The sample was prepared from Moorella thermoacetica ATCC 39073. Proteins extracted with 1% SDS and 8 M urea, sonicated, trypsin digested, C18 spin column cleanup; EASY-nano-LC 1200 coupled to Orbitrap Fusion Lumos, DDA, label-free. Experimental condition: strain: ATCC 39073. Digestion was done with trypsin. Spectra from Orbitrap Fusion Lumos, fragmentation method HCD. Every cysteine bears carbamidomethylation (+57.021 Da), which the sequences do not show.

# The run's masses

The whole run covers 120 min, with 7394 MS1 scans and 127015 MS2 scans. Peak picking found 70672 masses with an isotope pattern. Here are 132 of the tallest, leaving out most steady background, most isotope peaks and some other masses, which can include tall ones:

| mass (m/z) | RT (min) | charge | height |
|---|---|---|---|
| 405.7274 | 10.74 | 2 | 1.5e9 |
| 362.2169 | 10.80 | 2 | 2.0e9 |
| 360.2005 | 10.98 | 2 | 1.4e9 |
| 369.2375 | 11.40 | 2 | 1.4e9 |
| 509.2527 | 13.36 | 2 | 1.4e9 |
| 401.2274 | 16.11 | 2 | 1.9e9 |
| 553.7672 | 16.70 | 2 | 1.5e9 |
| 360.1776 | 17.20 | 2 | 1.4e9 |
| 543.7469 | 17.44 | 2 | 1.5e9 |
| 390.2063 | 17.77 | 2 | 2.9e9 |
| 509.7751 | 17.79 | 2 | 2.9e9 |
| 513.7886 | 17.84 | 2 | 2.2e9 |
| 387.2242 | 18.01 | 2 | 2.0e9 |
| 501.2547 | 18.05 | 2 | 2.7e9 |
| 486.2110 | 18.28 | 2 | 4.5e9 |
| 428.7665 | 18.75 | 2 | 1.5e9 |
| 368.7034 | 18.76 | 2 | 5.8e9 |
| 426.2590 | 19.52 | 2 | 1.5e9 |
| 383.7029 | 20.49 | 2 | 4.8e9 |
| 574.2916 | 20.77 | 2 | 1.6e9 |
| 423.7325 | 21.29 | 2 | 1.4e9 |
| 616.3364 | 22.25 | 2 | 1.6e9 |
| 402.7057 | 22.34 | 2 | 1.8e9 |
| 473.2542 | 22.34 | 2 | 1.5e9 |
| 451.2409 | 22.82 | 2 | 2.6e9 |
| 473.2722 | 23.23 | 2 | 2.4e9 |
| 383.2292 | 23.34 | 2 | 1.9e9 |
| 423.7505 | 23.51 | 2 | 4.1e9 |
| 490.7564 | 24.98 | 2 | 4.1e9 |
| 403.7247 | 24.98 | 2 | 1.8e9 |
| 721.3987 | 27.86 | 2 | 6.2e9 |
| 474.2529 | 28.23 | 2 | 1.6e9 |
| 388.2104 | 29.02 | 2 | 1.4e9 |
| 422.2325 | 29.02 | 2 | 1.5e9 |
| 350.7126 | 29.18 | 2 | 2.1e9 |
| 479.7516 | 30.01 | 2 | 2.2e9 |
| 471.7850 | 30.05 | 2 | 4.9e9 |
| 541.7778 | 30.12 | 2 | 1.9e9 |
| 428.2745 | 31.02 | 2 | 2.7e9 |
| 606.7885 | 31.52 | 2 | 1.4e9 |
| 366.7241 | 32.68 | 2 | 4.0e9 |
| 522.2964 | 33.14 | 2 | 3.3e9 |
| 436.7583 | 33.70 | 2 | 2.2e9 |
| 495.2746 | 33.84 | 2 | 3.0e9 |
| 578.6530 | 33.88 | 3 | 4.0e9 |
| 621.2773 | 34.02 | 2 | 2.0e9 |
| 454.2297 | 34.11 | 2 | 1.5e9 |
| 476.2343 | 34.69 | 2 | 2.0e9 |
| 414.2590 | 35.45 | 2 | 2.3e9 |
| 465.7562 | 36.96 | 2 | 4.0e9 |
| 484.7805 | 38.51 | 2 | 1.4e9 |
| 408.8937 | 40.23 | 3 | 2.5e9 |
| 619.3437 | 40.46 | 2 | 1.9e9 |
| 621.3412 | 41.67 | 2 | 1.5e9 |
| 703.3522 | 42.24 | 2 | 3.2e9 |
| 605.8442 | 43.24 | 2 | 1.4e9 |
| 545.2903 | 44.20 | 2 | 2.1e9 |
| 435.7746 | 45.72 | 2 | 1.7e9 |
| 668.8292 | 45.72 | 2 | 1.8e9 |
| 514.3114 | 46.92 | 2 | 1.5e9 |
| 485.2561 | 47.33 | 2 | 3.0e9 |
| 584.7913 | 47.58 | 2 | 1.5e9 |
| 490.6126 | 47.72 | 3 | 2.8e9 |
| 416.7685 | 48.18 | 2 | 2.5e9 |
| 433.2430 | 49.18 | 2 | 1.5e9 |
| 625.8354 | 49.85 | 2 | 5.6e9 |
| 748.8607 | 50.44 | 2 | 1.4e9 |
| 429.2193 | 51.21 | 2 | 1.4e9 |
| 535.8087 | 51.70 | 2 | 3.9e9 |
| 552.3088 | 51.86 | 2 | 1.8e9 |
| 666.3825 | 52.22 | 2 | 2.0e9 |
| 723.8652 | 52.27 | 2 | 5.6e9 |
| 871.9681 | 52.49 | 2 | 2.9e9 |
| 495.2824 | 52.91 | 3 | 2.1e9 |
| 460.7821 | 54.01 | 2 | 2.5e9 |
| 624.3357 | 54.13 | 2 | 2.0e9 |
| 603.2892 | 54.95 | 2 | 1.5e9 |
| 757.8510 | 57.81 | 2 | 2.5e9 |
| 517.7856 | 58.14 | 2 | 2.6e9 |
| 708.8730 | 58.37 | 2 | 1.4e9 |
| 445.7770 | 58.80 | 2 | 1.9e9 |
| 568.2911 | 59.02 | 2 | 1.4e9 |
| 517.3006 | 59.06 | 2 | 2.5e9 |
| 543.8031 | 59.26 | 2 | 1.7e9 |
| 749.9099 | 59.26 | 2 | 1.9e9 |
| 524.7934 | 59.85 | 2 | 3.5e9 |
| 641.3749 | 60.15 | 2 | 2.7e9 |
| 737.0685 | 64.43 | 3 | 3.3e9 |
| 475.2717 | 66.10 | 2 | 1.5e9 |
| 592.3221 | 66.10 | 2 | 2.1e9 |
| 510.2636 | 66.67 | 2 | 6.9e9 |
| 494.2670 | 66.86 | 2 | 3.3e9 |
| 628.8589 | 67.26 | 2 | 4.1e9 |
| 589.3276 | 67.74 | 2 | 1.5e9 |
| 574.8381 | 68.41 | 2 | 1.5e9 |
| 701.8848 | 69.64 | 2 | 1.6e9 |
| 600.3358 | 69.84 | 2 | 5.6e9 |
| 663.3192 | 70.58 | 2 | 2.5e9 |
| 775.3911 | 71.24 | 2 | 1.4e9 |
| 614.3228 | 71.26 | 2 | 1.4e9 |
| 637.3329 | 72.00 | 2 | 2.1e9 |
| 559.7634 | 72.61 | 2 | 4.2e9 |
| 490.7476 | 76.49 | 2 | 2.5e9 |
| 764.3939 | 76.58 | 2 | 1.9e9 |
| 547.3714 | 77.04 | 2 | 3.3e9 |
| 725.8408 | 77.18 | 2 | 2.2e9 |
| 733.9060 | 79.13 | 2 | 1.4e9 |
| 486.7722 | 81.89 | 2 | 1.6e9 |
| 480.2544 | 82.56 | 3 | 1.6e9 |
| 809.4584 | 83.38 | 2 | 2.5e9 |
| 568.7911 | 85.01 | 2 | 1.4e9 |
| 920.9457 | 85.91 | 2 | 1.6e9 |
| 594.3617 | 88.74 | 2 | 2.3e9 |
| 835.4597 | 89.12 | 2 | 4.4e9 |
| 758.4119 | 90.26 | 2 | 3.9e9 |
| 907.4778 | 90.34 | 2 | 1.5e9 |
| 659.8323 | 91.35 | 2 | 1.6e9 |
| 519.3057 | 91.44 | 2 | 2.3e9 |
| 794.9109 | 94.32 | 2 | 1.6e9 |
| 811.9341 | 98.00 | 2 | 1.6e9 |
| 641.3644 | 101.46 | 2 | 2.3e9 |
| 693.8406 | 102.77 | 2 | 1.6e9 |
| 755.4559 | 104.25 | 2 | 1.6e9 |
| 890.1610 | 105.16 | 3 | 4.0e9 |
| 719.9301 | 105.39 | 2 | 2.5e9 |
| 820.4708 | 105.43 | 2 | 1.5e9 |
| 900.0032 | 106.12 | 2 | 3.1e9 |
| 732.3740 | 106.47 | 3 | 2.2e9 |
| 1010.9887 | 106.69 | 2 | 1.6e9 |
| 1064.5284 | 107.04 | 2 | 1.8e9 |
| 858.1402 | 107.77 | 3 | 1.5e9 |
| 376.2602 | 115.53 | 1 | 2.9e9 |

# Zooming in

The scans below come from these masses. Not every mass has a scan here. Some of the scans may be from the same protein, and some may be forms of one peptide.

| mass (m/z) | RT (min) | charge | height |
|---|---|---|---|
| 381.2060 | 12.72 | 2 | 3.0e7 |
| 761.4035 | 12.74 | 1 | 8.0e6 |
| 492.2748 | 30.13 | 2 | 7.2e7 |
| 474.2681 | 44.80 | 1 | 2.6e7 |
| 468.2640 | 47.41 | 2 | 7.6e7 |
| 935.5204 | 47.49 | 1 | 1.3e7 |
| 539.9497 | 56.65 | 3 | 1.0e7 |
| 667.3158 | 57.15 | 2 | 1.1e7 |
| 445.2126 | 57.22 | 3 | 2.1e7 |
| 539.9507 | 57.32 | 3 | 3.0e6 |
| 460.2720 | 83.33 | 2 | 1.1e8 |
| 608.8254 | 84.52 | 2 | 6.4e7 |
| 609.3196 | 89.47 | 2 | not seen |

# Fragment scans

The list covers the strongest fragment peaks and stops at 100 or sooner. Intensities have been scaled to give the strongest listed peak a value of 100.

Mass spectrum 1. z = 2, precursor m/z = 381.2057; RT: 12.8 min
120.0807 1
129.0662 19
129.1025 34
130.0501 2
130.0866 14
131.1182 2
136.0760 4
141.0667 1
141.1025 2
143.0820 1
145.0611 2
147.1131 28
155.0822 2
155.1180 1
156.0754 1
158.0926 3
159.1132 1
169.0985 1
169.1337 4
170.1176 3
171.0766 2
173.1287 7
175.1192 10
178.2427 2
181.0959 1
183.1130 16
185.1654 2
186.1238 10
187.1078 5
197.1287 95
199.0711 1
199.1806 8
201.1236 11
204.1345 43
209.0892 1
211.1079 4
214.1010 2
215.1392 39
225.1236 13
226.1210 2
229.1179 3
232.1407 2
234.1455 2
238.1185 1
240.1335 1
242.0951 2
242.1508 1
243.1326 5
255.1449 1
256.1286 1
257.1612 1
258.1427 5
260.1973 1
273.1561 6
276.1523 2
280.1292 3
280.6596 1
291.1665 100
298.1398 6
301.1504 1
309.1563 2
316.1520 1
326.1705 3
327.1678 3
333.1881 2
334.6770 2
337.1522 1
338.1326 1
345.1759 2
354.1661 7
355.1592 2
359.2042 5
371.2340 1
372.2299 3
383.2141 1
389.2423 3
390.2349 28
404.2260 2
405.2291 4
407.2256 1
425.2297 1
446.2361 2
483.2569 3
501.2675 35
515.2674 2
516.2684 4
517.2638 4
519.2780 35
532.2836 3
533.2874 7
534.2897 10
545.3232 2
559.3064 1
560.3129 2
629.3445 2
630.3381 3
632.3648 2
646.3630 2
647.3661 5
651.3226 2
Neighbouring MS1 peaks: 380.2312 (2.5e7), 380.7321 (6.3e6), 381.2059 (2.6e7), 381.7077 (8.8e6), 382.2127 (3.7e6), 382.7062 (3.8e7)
Top hit: EIEVSGK
P(correct): 0.99
Also possible: -
Source protein: RNA-binding protein KhpB (khpB, Q2RFI7)
Peak identities: {"y3": 291.1665, "y2": 204.1345, "a2": 215.1392, "y5": 519.2780, "y5-H2O": 501.2675, "y1-H2O": 129.1025, "y1": 147.1131, "y4": 390.2349, "y1-NH3": 130.0866, "b2-H2O": 225.1236, "int(EV-CO)": 201.1236, "y2-H2O": 186.1238, "b3-H2O": 354.1661, "int(EVS-H2O)": 298.1398, "y3-H2O": 273.1561, "y2-NH3": 187.1078, "b2": 243.1326, "int(EV-H2O)": 211.1079, "int(EV)": 229.1179, "y6": 632.3648, "int(SG)": 145.0611, "int(EVS)": 316.1520}

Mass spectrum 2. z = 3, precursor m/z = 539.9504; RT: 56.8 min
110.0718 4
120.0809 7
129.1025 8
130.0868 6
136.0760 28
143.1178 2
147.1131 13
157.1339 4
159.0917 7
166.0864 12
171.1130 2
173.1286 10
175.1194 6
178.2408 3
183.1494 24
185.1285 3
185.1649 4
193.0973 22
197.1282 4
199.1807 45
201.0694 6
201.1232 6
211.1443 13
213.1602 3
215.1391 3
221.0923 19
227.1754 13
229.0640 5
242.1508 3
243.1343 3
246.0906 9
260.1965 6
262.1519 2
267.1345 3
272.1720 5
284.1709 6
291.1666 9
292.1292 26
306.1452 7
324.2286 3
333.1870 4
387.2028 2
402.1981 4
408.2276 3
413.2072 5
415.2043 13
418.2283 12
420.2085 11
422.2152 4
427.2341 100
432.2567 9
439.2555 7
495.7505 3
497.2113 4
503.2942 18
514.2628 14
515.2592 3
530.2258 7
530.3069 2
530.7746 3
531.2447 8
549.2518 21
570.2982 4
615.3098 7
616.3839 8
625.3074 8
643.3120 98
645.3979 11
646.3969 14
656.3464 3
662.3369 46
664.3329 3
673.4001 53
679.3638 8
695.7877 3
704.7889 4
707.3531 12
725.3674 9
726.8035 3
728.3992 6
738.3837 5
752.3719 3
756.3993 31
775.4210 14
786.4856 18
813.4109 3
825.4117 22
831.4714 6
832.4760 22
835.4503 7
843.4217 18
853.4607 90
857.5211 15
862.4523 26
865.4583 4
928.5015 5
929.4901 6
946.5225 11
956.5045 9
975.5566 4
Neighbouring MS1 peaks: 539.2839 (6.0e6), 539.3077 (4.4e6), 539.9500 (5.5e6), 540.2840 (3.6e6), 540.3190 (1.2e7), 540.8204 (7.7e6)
Top hit: REEVEISILEEGSK
P(correct): 0.99
Also possible: -
Source protein: RNA-binding protein KhpB (khpB, Q2RFI7)
Peak identities: {"b5": 643.3120, "y6": 662.3369, "y8": 862.4523, "b7-H2O": 825.4117, "y5": 549.2518, "b7": 843.4217, "y7": 775.4210, "b4": 514.2628, "y1": 147.1131, "y4": 420.2085, "b8": 956.5045, "y3": 291.1666, "y1-H2O": 129.1025, "y5-H2O": 531.2447, "a5": 615.3098, "y1-NH3": 130.0868, "b6-H2O": 738.3837, "b7-H2O++": 413.2072, "y4-H2O": 402.1981, "b7++": 422.2152, "a3": 387.2028}
Probably mixed in: GYALGLAVASR, charge 2, m/z 539.31; its peaks: y1 175.1194, b2 221.0923, y2 262.1519, b3 292.1292, y3 333.1870, y4 432.2567, y5 503.2942, y7 673.4001, y8 786.4856, y9 857.5211

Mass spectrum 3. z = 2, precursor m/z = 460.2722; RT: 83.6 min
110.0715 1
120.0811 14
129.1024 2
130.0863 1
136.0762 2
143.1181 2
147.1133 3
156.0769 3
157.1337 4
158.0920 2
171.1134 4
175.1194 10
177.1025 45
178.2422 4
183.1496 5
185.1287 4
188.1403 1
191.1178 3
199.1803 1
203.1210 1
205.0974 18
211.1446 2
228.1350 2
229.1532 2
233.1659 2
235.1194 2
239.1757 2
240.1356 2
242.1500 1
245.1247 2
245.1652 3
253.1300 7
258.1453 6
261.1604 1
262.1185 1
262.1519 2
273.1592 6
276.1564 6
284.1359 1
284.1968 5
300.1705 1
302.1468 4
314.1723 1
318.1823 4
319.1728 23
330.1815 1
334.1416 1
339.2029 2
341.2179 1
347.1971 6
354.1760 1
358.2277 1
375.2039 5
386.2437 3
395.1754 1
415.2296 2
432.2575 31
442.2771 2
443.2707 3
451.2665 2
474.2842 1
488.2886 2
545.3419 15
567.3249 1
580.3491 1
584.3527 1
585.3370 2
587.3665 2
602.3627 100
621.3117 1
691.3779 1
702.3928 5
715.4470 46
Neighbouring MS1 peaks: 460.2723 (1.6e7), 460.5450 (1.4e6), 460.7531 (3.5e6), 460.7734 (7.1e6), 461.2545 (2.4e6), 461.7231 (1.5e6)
Top hit: GFLGLLGSR
P(correct): 0.99
Also possible: -
Source protein: RNA-binding protein KhpB (khpB, Q2RFI7)
Peak identities: {"y6": 602.3627, "y7": 715.4470, "a2": 177.1025, "y4": 432.2575, "y3": 319.1728, "b2": 205.0974, "y5": 545.3419, "immonium F": 120.0811, "y1": 175.1194, "int(LGS)": 258.1453, "b4": 375.2039, "int(LGL)": 284.1968, "b3": 318.1823, "y3-NH3": 302.1468, "int(LG)": 171.1134, "parent-H2O++": 451.2665, "y4-NH3": 415.2296, "y6-NH3": 585.3370, "y1-NH3": 158.0920, "y2-NH3": 245.1247, "int(FL-CO)": 233.1659, "int(LG-CO)": 143.1181, "y2": 262.1519, "b5": 488.2886, "int(LGS-H2O)": 240.1356, "y6-H2O": 584.3527, "int(GLLG)": 341.2179, "y7++": 358.2277, "b3-H2O": 300.1705, "int(FL)": 261.1604}
Probably mixed in: AFDIIWR, charge 2, m/z 460.76; its peaks: b3 334.1416, y3 474.2842, y4 587.3665, y5 702.3928

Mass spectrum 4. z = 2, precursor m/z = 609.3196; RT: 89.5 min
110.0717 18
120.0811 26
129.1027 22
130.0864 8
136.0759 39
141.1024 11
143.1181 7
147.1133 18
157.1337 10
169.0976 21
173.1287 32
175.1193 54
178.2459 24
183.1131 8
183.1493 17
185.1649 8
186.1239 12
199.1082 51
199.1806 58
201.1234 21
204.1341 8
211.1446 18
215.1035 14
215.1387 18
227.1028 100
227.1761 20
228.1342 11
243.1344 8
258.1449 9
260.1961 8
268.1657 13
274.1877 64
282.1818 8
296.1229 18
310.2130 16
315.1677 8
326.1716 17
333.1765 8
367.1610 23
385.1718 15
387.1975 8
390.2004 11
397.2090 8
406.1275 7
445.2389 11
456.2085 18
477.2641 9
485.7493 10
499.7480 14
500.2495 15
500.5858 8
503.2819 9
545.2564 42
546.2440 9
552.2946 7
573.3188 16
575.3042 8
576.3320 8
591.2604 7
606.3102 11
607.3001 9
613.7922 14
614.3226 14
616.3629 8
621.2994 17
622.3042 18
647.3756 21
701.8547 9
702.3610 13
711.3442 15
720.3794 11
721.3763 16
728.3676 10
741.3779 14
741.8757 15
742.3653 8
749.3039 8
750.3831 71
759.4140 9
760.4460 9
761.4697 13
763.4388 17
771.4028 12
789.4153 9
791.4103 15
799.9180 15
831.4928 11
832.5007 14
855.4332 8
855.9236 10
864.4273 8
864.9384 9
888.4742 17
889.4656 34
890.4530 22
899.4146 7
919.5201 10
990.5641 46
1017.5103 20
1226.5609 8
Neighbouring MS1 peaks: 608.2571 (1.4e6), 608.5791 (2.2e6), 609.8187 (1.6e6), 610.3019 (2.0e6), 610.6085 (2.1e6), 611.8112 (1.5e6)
Top hit: TVEEAIEN[Deamidated]ALK
P(correct): 0.75
Also possible: -
Source protein: RNA-binding protein KhpB (khpB, Q2RFI7), if the peptide is right
Peak identities: {"a2": 173.1287, "y1-H2O": 129.1027, "b2": 201.1234, "y9": 1017.5103, "y1": 147.1133, "y8": 888.4742, "y9-H2O++": 500.2495, "y7": 759.4140, "b2-H2O": 183.1131, "y1-NH3": 130.0864, "y2": 260.1961, "y5": 575.3042}

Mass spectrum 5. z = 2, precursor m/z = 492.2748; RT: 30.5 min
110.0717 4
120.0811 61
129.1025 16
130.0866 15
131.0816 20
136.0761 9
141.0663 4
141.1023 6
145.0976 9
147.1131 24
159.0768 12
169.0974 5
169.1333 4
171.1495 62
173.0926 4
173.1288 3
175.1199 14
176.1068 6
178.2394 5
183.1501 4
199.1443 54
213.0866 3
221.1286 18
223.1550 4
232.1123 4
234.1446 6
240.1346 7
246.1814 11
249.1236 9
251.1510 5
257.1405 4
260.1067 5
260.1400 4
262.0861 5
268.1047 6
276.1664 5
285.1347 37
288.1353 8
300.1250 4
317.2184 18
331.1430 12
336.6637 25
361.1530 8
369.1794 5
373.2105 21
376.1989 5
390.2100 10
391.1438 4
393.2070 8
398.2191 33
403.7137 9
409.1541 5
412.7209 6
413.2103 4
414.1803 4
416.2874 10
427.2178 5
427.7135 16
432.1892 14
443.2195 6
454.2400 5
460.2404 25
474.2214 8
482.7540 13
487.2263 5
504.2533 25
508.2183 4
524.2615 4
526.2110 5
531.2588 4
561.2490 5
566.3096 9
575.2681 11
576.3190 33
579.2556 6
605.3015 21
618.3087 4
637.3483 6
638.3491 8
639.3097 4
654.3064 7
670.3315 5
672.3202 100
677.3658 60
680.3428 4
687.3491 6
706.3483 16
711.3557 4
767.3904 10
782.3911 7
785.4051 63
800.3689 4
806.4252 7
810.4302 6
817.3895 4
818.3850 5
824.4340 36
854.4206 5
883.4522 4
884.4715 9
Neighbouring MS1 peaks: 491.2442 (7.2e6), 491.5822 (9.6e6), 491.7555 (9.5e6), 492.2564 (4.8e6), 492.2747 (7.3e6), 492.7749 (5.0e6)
Top hit: VVLPDSPEK
P(correct): 0.99
Also possible: -
Source protein: RNA-binding protein KhpB (khpB, Q2RFI7)
Peak identities: {"y6": 672.3202, "y7": 785.4051, "a2": 171.1495, "b2": 199.1443, "y4": 460.2404, "y6++": 336.6637, "y1": 147.1131, "y3": 373.2105, "y1-H2O": 129.1025, "y1-NH3": 130.0866, "y5": 575.2681, "y7-H2O": 767.3904, "y8": 884.4715, "y5++": 288.1353, "y7++": 393.2070, "y6-H2O": 654.3064, "int(PDSPE)": 526.2110}
Probably mixed in: FHLPAAETTNNTR, charge 3, m/z 491.25; its peaks: y1 175.1199, y2 276.1664, b2 285.1347, y3 390.2100, b3 398.2191, y4 504.2533, b5 566.3096, y5 605.3015, b6 637.3483, y6 706.3483

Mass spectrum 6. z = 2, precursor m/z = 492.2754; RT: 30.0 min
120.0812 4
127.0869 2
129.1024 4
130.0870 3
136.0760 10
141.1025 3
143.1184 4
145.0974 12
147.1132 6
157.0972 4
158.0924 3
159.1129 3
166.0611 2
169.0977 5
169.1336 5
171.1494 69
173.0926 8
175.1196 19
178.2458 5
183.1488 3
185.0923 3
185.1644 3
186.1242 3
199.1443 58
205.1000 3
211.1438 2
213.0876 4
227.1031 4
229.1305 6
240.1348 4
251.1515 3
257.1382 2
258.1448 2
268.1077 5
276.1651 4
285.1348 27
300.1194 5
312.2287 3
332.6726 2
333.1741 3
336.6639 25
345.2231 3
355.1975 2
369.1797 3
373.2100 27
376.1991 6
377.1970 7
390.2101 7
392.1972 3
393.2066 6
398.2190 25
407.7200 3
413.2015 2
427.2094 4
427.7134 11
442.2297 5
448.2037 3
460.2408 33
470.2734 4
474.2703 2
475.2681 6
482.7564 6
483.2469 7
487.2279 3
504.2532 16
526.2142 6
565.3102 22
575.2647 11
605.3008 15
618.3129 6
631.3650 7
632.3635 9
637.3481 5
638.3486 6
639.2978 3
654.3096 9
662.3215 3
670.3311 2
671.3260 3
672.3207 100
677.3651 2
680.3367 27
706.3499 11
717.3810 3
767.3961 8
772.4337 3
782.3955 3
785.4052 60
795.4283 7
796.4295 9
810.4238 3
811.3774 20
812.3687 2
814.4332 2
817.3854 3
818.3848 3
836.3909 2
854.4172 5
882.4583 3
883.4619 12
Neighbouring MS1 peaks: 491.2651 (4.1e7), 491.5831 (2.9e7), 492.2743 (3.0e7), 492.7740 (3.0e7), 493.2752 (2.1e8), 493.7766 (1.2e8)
The same precursor as scan 5 and at about the same time. Recurring here: scan 5's y1, y3, y4, y5, y6, y6++, y7 and y7++.
Top hit: VVLPDSPEK
P(correct): 0.99
Also possible: -
Source protein: RNA-binding protein KhpB (khpB, Q2RFI7)
Peak identities: {"y6": 672.3207, "a2": 171.1494, "y7": 785.4052, "b2": 199.1443, "y4": 460.2408, "y3": 373.2100, "y6++": 336.6639, "y5": 575.2647, "y6-H2O": 654.3096, "y7-H2O": 767.3961, "y1": 147.1132, "y7++": 393.2066, "int(PDSPE)": 526.2142, "y4-H2O": 442.2297, "int(PDS)": 300.1194, "int(PE)": 227.1031, "y1-H2O": 129.1024, "int(PD)": 213.0876, "int(SP-CO)": 157.0972, "b3": 312.2287, "y1-NH3": 130.0870, "int(SP)": 185.0923, "int(LP-CO)": 183.1488, "int(LPDS)": 413.2015, "y2-H2O": 258.1448, "y3-H2O": 355.1975, "int(LP)": 211.1438}
Probably mixed in: FHLPAAETTNNTR, charge 3, m/z 491.25; its peaks: y1 175.1196, y2 276.1651, b2 285.1348, y3 390.2101, b3 398.2190, y4 504.2532, y5 605.3008, b6 637.3481, y6 706.3499

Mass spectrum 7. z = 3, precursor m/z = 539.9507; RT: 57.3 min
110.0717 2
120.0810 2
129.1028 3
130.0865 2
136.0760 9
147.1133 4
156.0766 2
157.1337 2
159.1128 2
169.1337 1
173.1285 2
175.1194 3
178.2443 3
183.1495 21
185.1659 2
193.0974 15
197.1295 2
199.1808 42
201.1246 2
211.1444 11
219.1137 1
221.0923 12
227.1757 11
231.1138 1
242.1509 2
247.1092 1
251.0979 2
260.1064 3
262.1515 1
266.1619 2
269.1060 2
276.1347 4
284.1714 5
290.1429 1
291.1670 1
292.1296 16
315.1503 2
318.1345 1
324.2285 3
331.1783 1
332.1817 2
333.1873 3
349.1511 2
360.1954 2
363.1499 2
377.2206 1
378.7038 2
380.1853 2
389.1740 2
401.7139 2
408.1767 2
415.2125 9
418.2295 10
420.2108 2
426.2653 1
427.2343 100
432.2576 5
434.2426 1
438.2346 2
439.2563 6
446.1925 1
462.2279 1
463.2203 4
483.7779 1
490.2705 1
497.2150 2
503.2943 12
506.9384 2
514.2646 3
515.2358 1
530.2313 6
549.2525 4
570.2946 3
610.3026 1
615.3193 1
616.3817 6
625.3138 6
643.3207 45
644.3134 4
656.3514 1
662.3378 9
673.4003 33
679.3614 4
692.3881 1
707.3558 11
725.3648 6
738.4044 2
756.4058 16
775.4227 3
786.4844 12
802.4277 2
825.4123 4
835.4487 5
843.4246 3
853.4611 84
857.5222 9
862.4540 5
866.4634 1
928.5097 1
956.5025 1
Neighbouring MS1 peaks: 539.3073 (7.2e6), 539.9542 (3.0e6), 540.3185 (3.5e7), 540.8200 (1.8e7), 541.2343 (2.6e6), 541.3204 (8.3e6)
Same precursor as scan 2 and at about the same time. Recurring here: scan 2's b8, y1, y3, y4, y5, y6, y7 and y8.
Top hit: REEVEISILEEGSK
P(correct): 0.90
Also possible: -
Source protein: RNA-binding protein KhpB (khpB, Q2RFI7)
Peak identities: {"y6": 662.3378, "y8": 862.4540, "y1": 147.1133, "b7-H2O": 825.4123, "y5": 549.2525, "y1-H2O": 129.1028, "b7": 843.4246, "b4": 514.2646, "y7": 775.4227, "y1-NH3": 130.0865, "y4": 420.2108, "b6++": 378.7038, "y3": 291.1670, "b8": 956.5025, "a8": 928.5097}
Probably mixed in: GYALGLAVASR, charge 2, m/z 539.31; its peaks: y1 175.1194, b2 221.0923, y2 262.1515, b3 292.1296, y3 333.1873, y4 432.2576, y5 503.2943, y6 616.3817, y7 673.4003, y8 786.4844, y9 857.5222

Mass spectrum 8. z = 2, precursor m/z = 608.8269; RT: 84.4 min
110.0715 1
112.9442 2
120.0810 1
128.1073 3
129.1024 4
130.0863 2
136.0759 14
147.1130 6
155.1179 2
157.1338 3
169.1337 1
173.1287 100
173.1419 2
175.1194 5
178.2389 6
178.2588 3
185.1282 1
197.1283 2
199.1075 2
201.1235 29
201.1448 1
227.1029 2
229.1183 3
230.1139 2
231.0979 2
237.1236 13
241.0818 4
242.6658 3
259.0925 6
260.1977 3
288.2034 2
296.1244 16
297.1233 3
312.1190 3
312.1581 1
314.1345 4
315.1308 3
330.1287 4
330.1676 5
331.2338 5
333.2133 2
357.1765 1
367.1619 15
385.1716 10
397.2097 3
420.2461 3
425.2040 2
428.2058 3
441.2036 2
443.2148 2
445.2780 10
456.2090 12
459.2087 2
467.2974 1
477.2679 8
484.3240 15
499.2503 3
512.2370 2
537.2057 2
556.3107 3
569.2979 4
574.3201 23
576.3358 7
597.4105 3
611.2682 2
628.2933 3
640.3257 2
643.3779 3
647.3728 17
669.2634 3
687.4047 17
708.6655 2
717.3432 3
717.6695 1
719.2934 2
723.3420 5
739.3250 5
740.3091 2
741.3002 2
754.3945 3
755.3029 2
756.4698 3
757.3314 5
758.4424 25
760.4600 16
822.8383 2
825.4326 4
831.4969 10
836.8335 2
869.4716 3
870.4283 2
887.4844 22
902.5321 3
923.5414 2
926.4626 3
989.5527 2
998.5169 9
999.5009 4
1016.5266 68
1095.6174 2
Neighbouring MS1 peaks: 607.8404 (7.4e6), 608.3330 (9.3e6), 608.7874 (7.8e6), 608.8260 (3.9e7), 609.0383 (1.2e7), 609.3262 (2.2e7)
Top hit: TVEEAIENALK
P(correct): 0.99
Also possible: -
Source protein: RNA-binding protein KhpB (khpB, Q2RFI7)
Peak identities: {"a2": 173.1287, "y9": 1016.5266, "b2": 201.1235, "y7": 758.4424, "y5": 574.3201, "y8": 887.4844, "y6": 687.4047, "y4": 445.2780, "y9-H2O": 998.5169, "y1": 147.1130, "int(EE)": 259.0925, "b3": 330.1676, "y3": 331.2338, "y1-H2O": 129.1024, "int(EEA)": 330.1287, "y9-NH3": 999.5009, "int(EE-H2O)": 241.0818, "int(ENA)": 315.1308, "int(EEA-H2O)": 312.1190, "y2": 260.1977, "y8-H2O": 869.4716, "int(AI-CO)": 157.1338, "y5-H2O": 556.3107, "int(VE)": 229.1183, "int(EE-CO)": 231.0979, "y1-NH3": 130.0863, "b4": 459.2087, "b5-H2O": 512.2370, "int(EEAI)": 443.2148, "b4-H2O": 441.2036, "b3-H2O": 312.1581, "int(IEN)": 357.1765, "int(AI)": 185.1282}

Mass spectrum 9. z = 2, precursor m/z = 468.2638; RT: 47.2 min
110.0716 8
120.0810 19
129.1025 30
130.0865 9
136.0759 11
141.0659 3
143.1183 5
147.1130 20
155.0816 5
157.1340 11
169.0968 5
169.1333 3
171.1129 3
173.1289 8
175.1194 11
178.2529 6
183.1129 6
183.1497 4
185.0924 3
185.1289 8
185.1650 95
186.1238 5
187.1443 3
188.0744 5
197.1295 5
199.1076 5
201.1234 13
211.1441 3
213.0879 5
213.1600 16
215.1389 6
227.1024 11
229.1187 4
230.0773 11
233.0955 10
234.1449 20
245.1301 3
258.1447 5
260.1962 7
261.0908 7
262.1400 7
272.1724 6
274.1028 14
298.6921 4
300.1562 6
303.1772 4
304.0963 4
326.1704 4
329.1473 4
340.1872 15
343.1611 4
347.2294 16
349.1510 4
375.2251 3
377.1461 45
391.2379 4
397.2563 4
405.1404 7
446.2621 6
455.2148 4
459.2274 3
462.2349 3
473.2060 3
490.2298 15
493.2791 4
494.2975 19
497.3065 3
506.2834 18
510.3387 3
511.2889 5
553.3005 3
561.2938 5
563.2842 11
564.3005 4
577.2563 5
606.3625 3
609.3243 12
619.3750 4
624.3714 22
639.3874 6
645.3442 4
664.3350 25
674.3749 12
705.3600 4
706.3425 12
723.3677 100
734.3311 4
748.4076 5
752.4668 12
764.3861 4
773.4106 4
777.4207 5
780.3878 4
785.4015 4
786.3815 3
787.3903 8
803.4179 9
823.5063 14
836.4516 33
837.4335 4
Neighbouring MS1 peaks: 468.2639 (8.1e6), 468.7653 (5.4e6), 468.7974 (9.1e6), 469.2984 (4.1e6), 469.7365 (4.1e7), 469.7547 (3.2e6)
Top hit: VINDFLSK
P(correct): 0.99
Also possible: -
Source protein: RNA-binding protein KhpB (khpB, Q2RFI7)
Peak identities: {"y6": 723.3677, "a2": 185.1650, "int(NDF)": 377.1461, "y7": 836.4516, "y1-H2O": 129.1025, "y1": 147.1130, "y2": 234.1449, "y4": 494.2975, "immonium F": 120.0810, "b2": 213.1600, "y3": 347.2294, "int(INDF)": 490.2298, "y5": 609.3243, "y6-NH3": 706.3425, "y1-NH3": 130.0865, "int(IND)": 343.1611, "y6-H2O": 705.3600}
Probably mixed in: IALELHLK, charge 2, m/z 468.80; its peaks: b2 185.1289, y2 260.1962, y3 397.2563, y4 510.3387, y5 639.3874, y6 752.4668, y7 823.5063

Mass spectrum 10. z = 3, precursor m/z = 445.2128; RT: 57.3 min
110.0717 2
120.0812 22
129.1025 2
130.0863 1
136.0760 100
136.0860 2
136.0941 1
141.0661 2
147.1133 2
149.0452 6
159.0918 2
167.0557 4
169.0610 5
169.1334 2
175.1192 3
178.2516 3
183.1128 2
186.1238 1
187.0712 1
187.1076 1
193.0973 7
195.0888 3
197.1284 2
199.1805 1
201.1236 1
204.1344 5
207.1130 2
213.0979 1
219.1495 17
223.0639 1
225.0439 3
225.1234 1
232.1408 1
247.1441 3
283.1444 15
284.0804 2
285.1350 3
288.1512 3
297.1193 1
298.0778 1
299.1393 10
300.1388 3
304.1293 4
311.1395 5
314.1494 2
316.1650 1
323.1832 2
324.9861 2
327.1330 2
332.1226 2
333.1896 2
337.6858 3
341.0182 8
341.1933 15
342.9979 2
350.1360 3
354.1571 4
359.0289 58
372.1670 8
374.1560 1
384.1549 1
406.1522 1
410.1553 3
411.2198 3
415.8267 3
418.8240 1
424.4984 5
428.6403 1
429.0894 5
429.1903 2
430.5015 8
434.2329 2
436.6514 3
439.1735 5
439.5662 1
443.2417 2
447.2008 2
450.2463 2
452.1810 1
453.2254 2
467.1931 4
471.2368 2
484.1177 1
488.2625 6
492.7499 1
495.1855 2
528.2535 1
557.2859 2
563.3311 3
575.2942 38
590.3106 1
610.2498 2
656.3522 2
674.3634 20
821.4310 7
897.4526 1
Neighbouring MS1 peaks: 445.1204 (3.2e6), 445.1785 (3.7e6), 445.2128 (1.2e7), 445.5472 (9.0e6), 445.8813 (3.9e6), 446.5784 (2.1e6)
Top hit: EGYYFVSFHGK
P(correct): 0.99
Also possible: -
Source protein: RNA-binding protein KhpB (khpB, Q2RFI7)
Peak identities: {"immonium Y": 136.0760, "y5": 575.2942, "immonium F": 120.0812, "y6": 674.3634, "int(FV-CO)": 219.1495, "y3": 341.1933, "int(YF-CO)": 283.1444, "int(YY-CO)": 299.1393, "int(SFH)": 372.1670, "y7": 821.4310, "y4": 488.2625, "int(YF)": 311.1395, "b2-H2O": 169.0610, "y2": 204.1344, "int(SFH-H2O)": 354.1571, "y7++": 411.2198, "y5++": 288.1512, "int(HG)": 195.0888, "int(FV)": 247.1441, "b3": 350.1360, "y6++": 337.6858, "int(FH)": 285.1350, "int(SFHG)": 429.1903, "y3-H2O": 323.1832, "y4-NH3": 471.2368, "y5-H2O": 557.2859, "y1-H2O": 129.1025, "b3-H2O": 332.1226, "immonium H": 110.0717, "y6-H2O": 656.3522, "b4-H2O": 495.1855, "int(YY)": 327.1330, "y1": 147.1133, "y8++": 492.7499, "int(GYY)": 384.1549, "y2-NH3": 187.1076, "y1-NH3": 130.0863, "b2": 187.0712, "y2-H2O": 186.1238}

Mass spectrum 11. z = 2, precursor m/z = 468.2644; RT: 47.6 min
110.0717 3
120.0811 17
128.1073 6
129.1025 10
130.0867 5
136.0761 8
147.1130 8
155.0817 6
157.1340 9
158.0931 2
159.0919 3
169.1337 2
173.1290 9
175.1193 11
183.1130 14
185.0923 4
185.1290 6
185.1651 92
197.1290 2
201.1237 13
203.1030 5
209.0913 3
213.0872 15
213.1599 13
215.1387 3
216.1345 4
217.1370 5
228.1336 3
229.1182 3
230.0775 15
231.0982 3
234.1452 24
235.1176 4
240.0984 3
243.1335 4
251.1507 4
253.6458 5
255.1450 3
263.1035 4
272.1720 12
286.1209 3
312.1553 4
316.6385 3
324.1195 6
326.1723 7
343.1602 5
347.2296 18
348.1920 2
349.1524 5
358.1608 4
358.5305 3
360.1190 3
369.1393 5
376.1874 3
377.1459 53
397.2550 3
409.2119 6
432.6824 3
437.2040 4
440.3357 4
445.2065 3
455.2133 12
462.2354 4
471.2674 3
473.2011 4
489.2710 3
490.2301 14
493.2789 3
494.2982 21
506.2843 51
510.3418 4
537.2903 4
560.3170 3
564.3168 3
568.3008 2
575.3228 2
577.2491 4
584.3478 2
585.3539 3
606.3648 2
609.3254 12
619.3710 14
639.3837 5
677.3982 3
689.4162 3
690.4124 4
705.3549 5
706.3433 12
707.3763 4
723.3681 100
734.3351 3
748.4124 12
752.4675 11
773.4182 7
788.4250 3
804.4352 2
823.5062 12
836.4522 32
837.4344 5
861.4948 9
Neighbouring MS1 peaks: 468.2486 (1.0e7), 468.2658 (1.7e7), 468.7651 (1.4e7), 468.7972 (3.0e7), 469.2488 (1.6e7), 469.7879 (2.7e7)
The same precursor as scan 9 and at about the same time. Recurring here: scan 9's b2, y1, y2, y3, y4, y5, y6 and y7.
Top hit: VINDFLSK
P(correct): 0.99
Also possible: -
Source protein: RNA-binding protein KhpB (khpB, Q2RFI7)
Peak identities: {"y6": 723.3681, "a2": 185.1651, "int(NDF)": 377.1459, "y7": 836.4522, "y2": 234.1452, "y4": 494.2982, "y3": 347.2296, "immonium F": 120.0811, "int(INDF)": 490.2301, "b2": 213.1599, "y5": 609.3254, "y6-NH3": 706.3433, "y1-H2O": 129.1025, "y1": 147.1130, "int(IND)": 343.1602, "y1-NH3": 130.0867, "y6-H2O": 705.3549, "y2-H2O": 216.1345, "int(DFL)": 376.1874, "int(FLS)": 348.1920}
Probably mixed in: VTEPDLEIPHPR, charge 3, m/z 468.25; its peaks: y1 175.1193, b2 201.1237, y2 272.1720, y4 506.2843, y5 619.3710, y6 748.4124, y7 861.4948

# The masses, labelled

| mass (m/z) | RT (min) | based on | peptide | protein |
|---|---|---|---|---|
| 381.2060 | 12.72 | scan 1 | EIEVSGK | khpB |
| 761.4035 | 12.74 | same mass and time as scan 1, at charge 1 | EIEVSGK | khpB |
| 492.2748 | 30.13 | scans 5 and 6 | VVLPDSPEK | khpB |
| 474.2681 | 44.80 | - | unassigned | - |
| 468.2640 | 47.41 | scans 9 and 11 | VINDFLSK | khpB |
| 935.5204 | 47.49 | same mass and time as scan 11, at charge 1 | VINDFLSK | khpB |
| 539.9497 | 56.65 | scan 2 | REEVEISILEEGSK | khpB |
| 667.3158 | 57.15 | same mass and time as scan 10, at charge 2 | EGYYFVSFHGK | khpB |
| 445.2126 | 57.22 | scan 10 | EGYYFVSFHGK | khpB |
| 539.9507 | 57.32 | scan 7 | REEVEISILEEGSK | khpB |
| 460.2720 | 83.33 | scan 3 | GFLGLLGSR | khpB |
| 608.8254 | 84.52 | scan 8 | TVEEAIENALK | khpB |
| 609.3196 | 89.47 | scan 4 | TVEEAIEN[Deamidated]ALK (uncertain) | khpB, if the peptide is right |

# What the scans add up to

- Scans 1, 2, 3, 5, 6, 7, 8, 9, 10 and 11: 7 peptides of RNA-binding protein KhpB (khpB, Q2RFI7). These scans cover residues 3-20, 26-48, 54-70 and 87-97 of its 206 residues. Scan 4 may belong here too.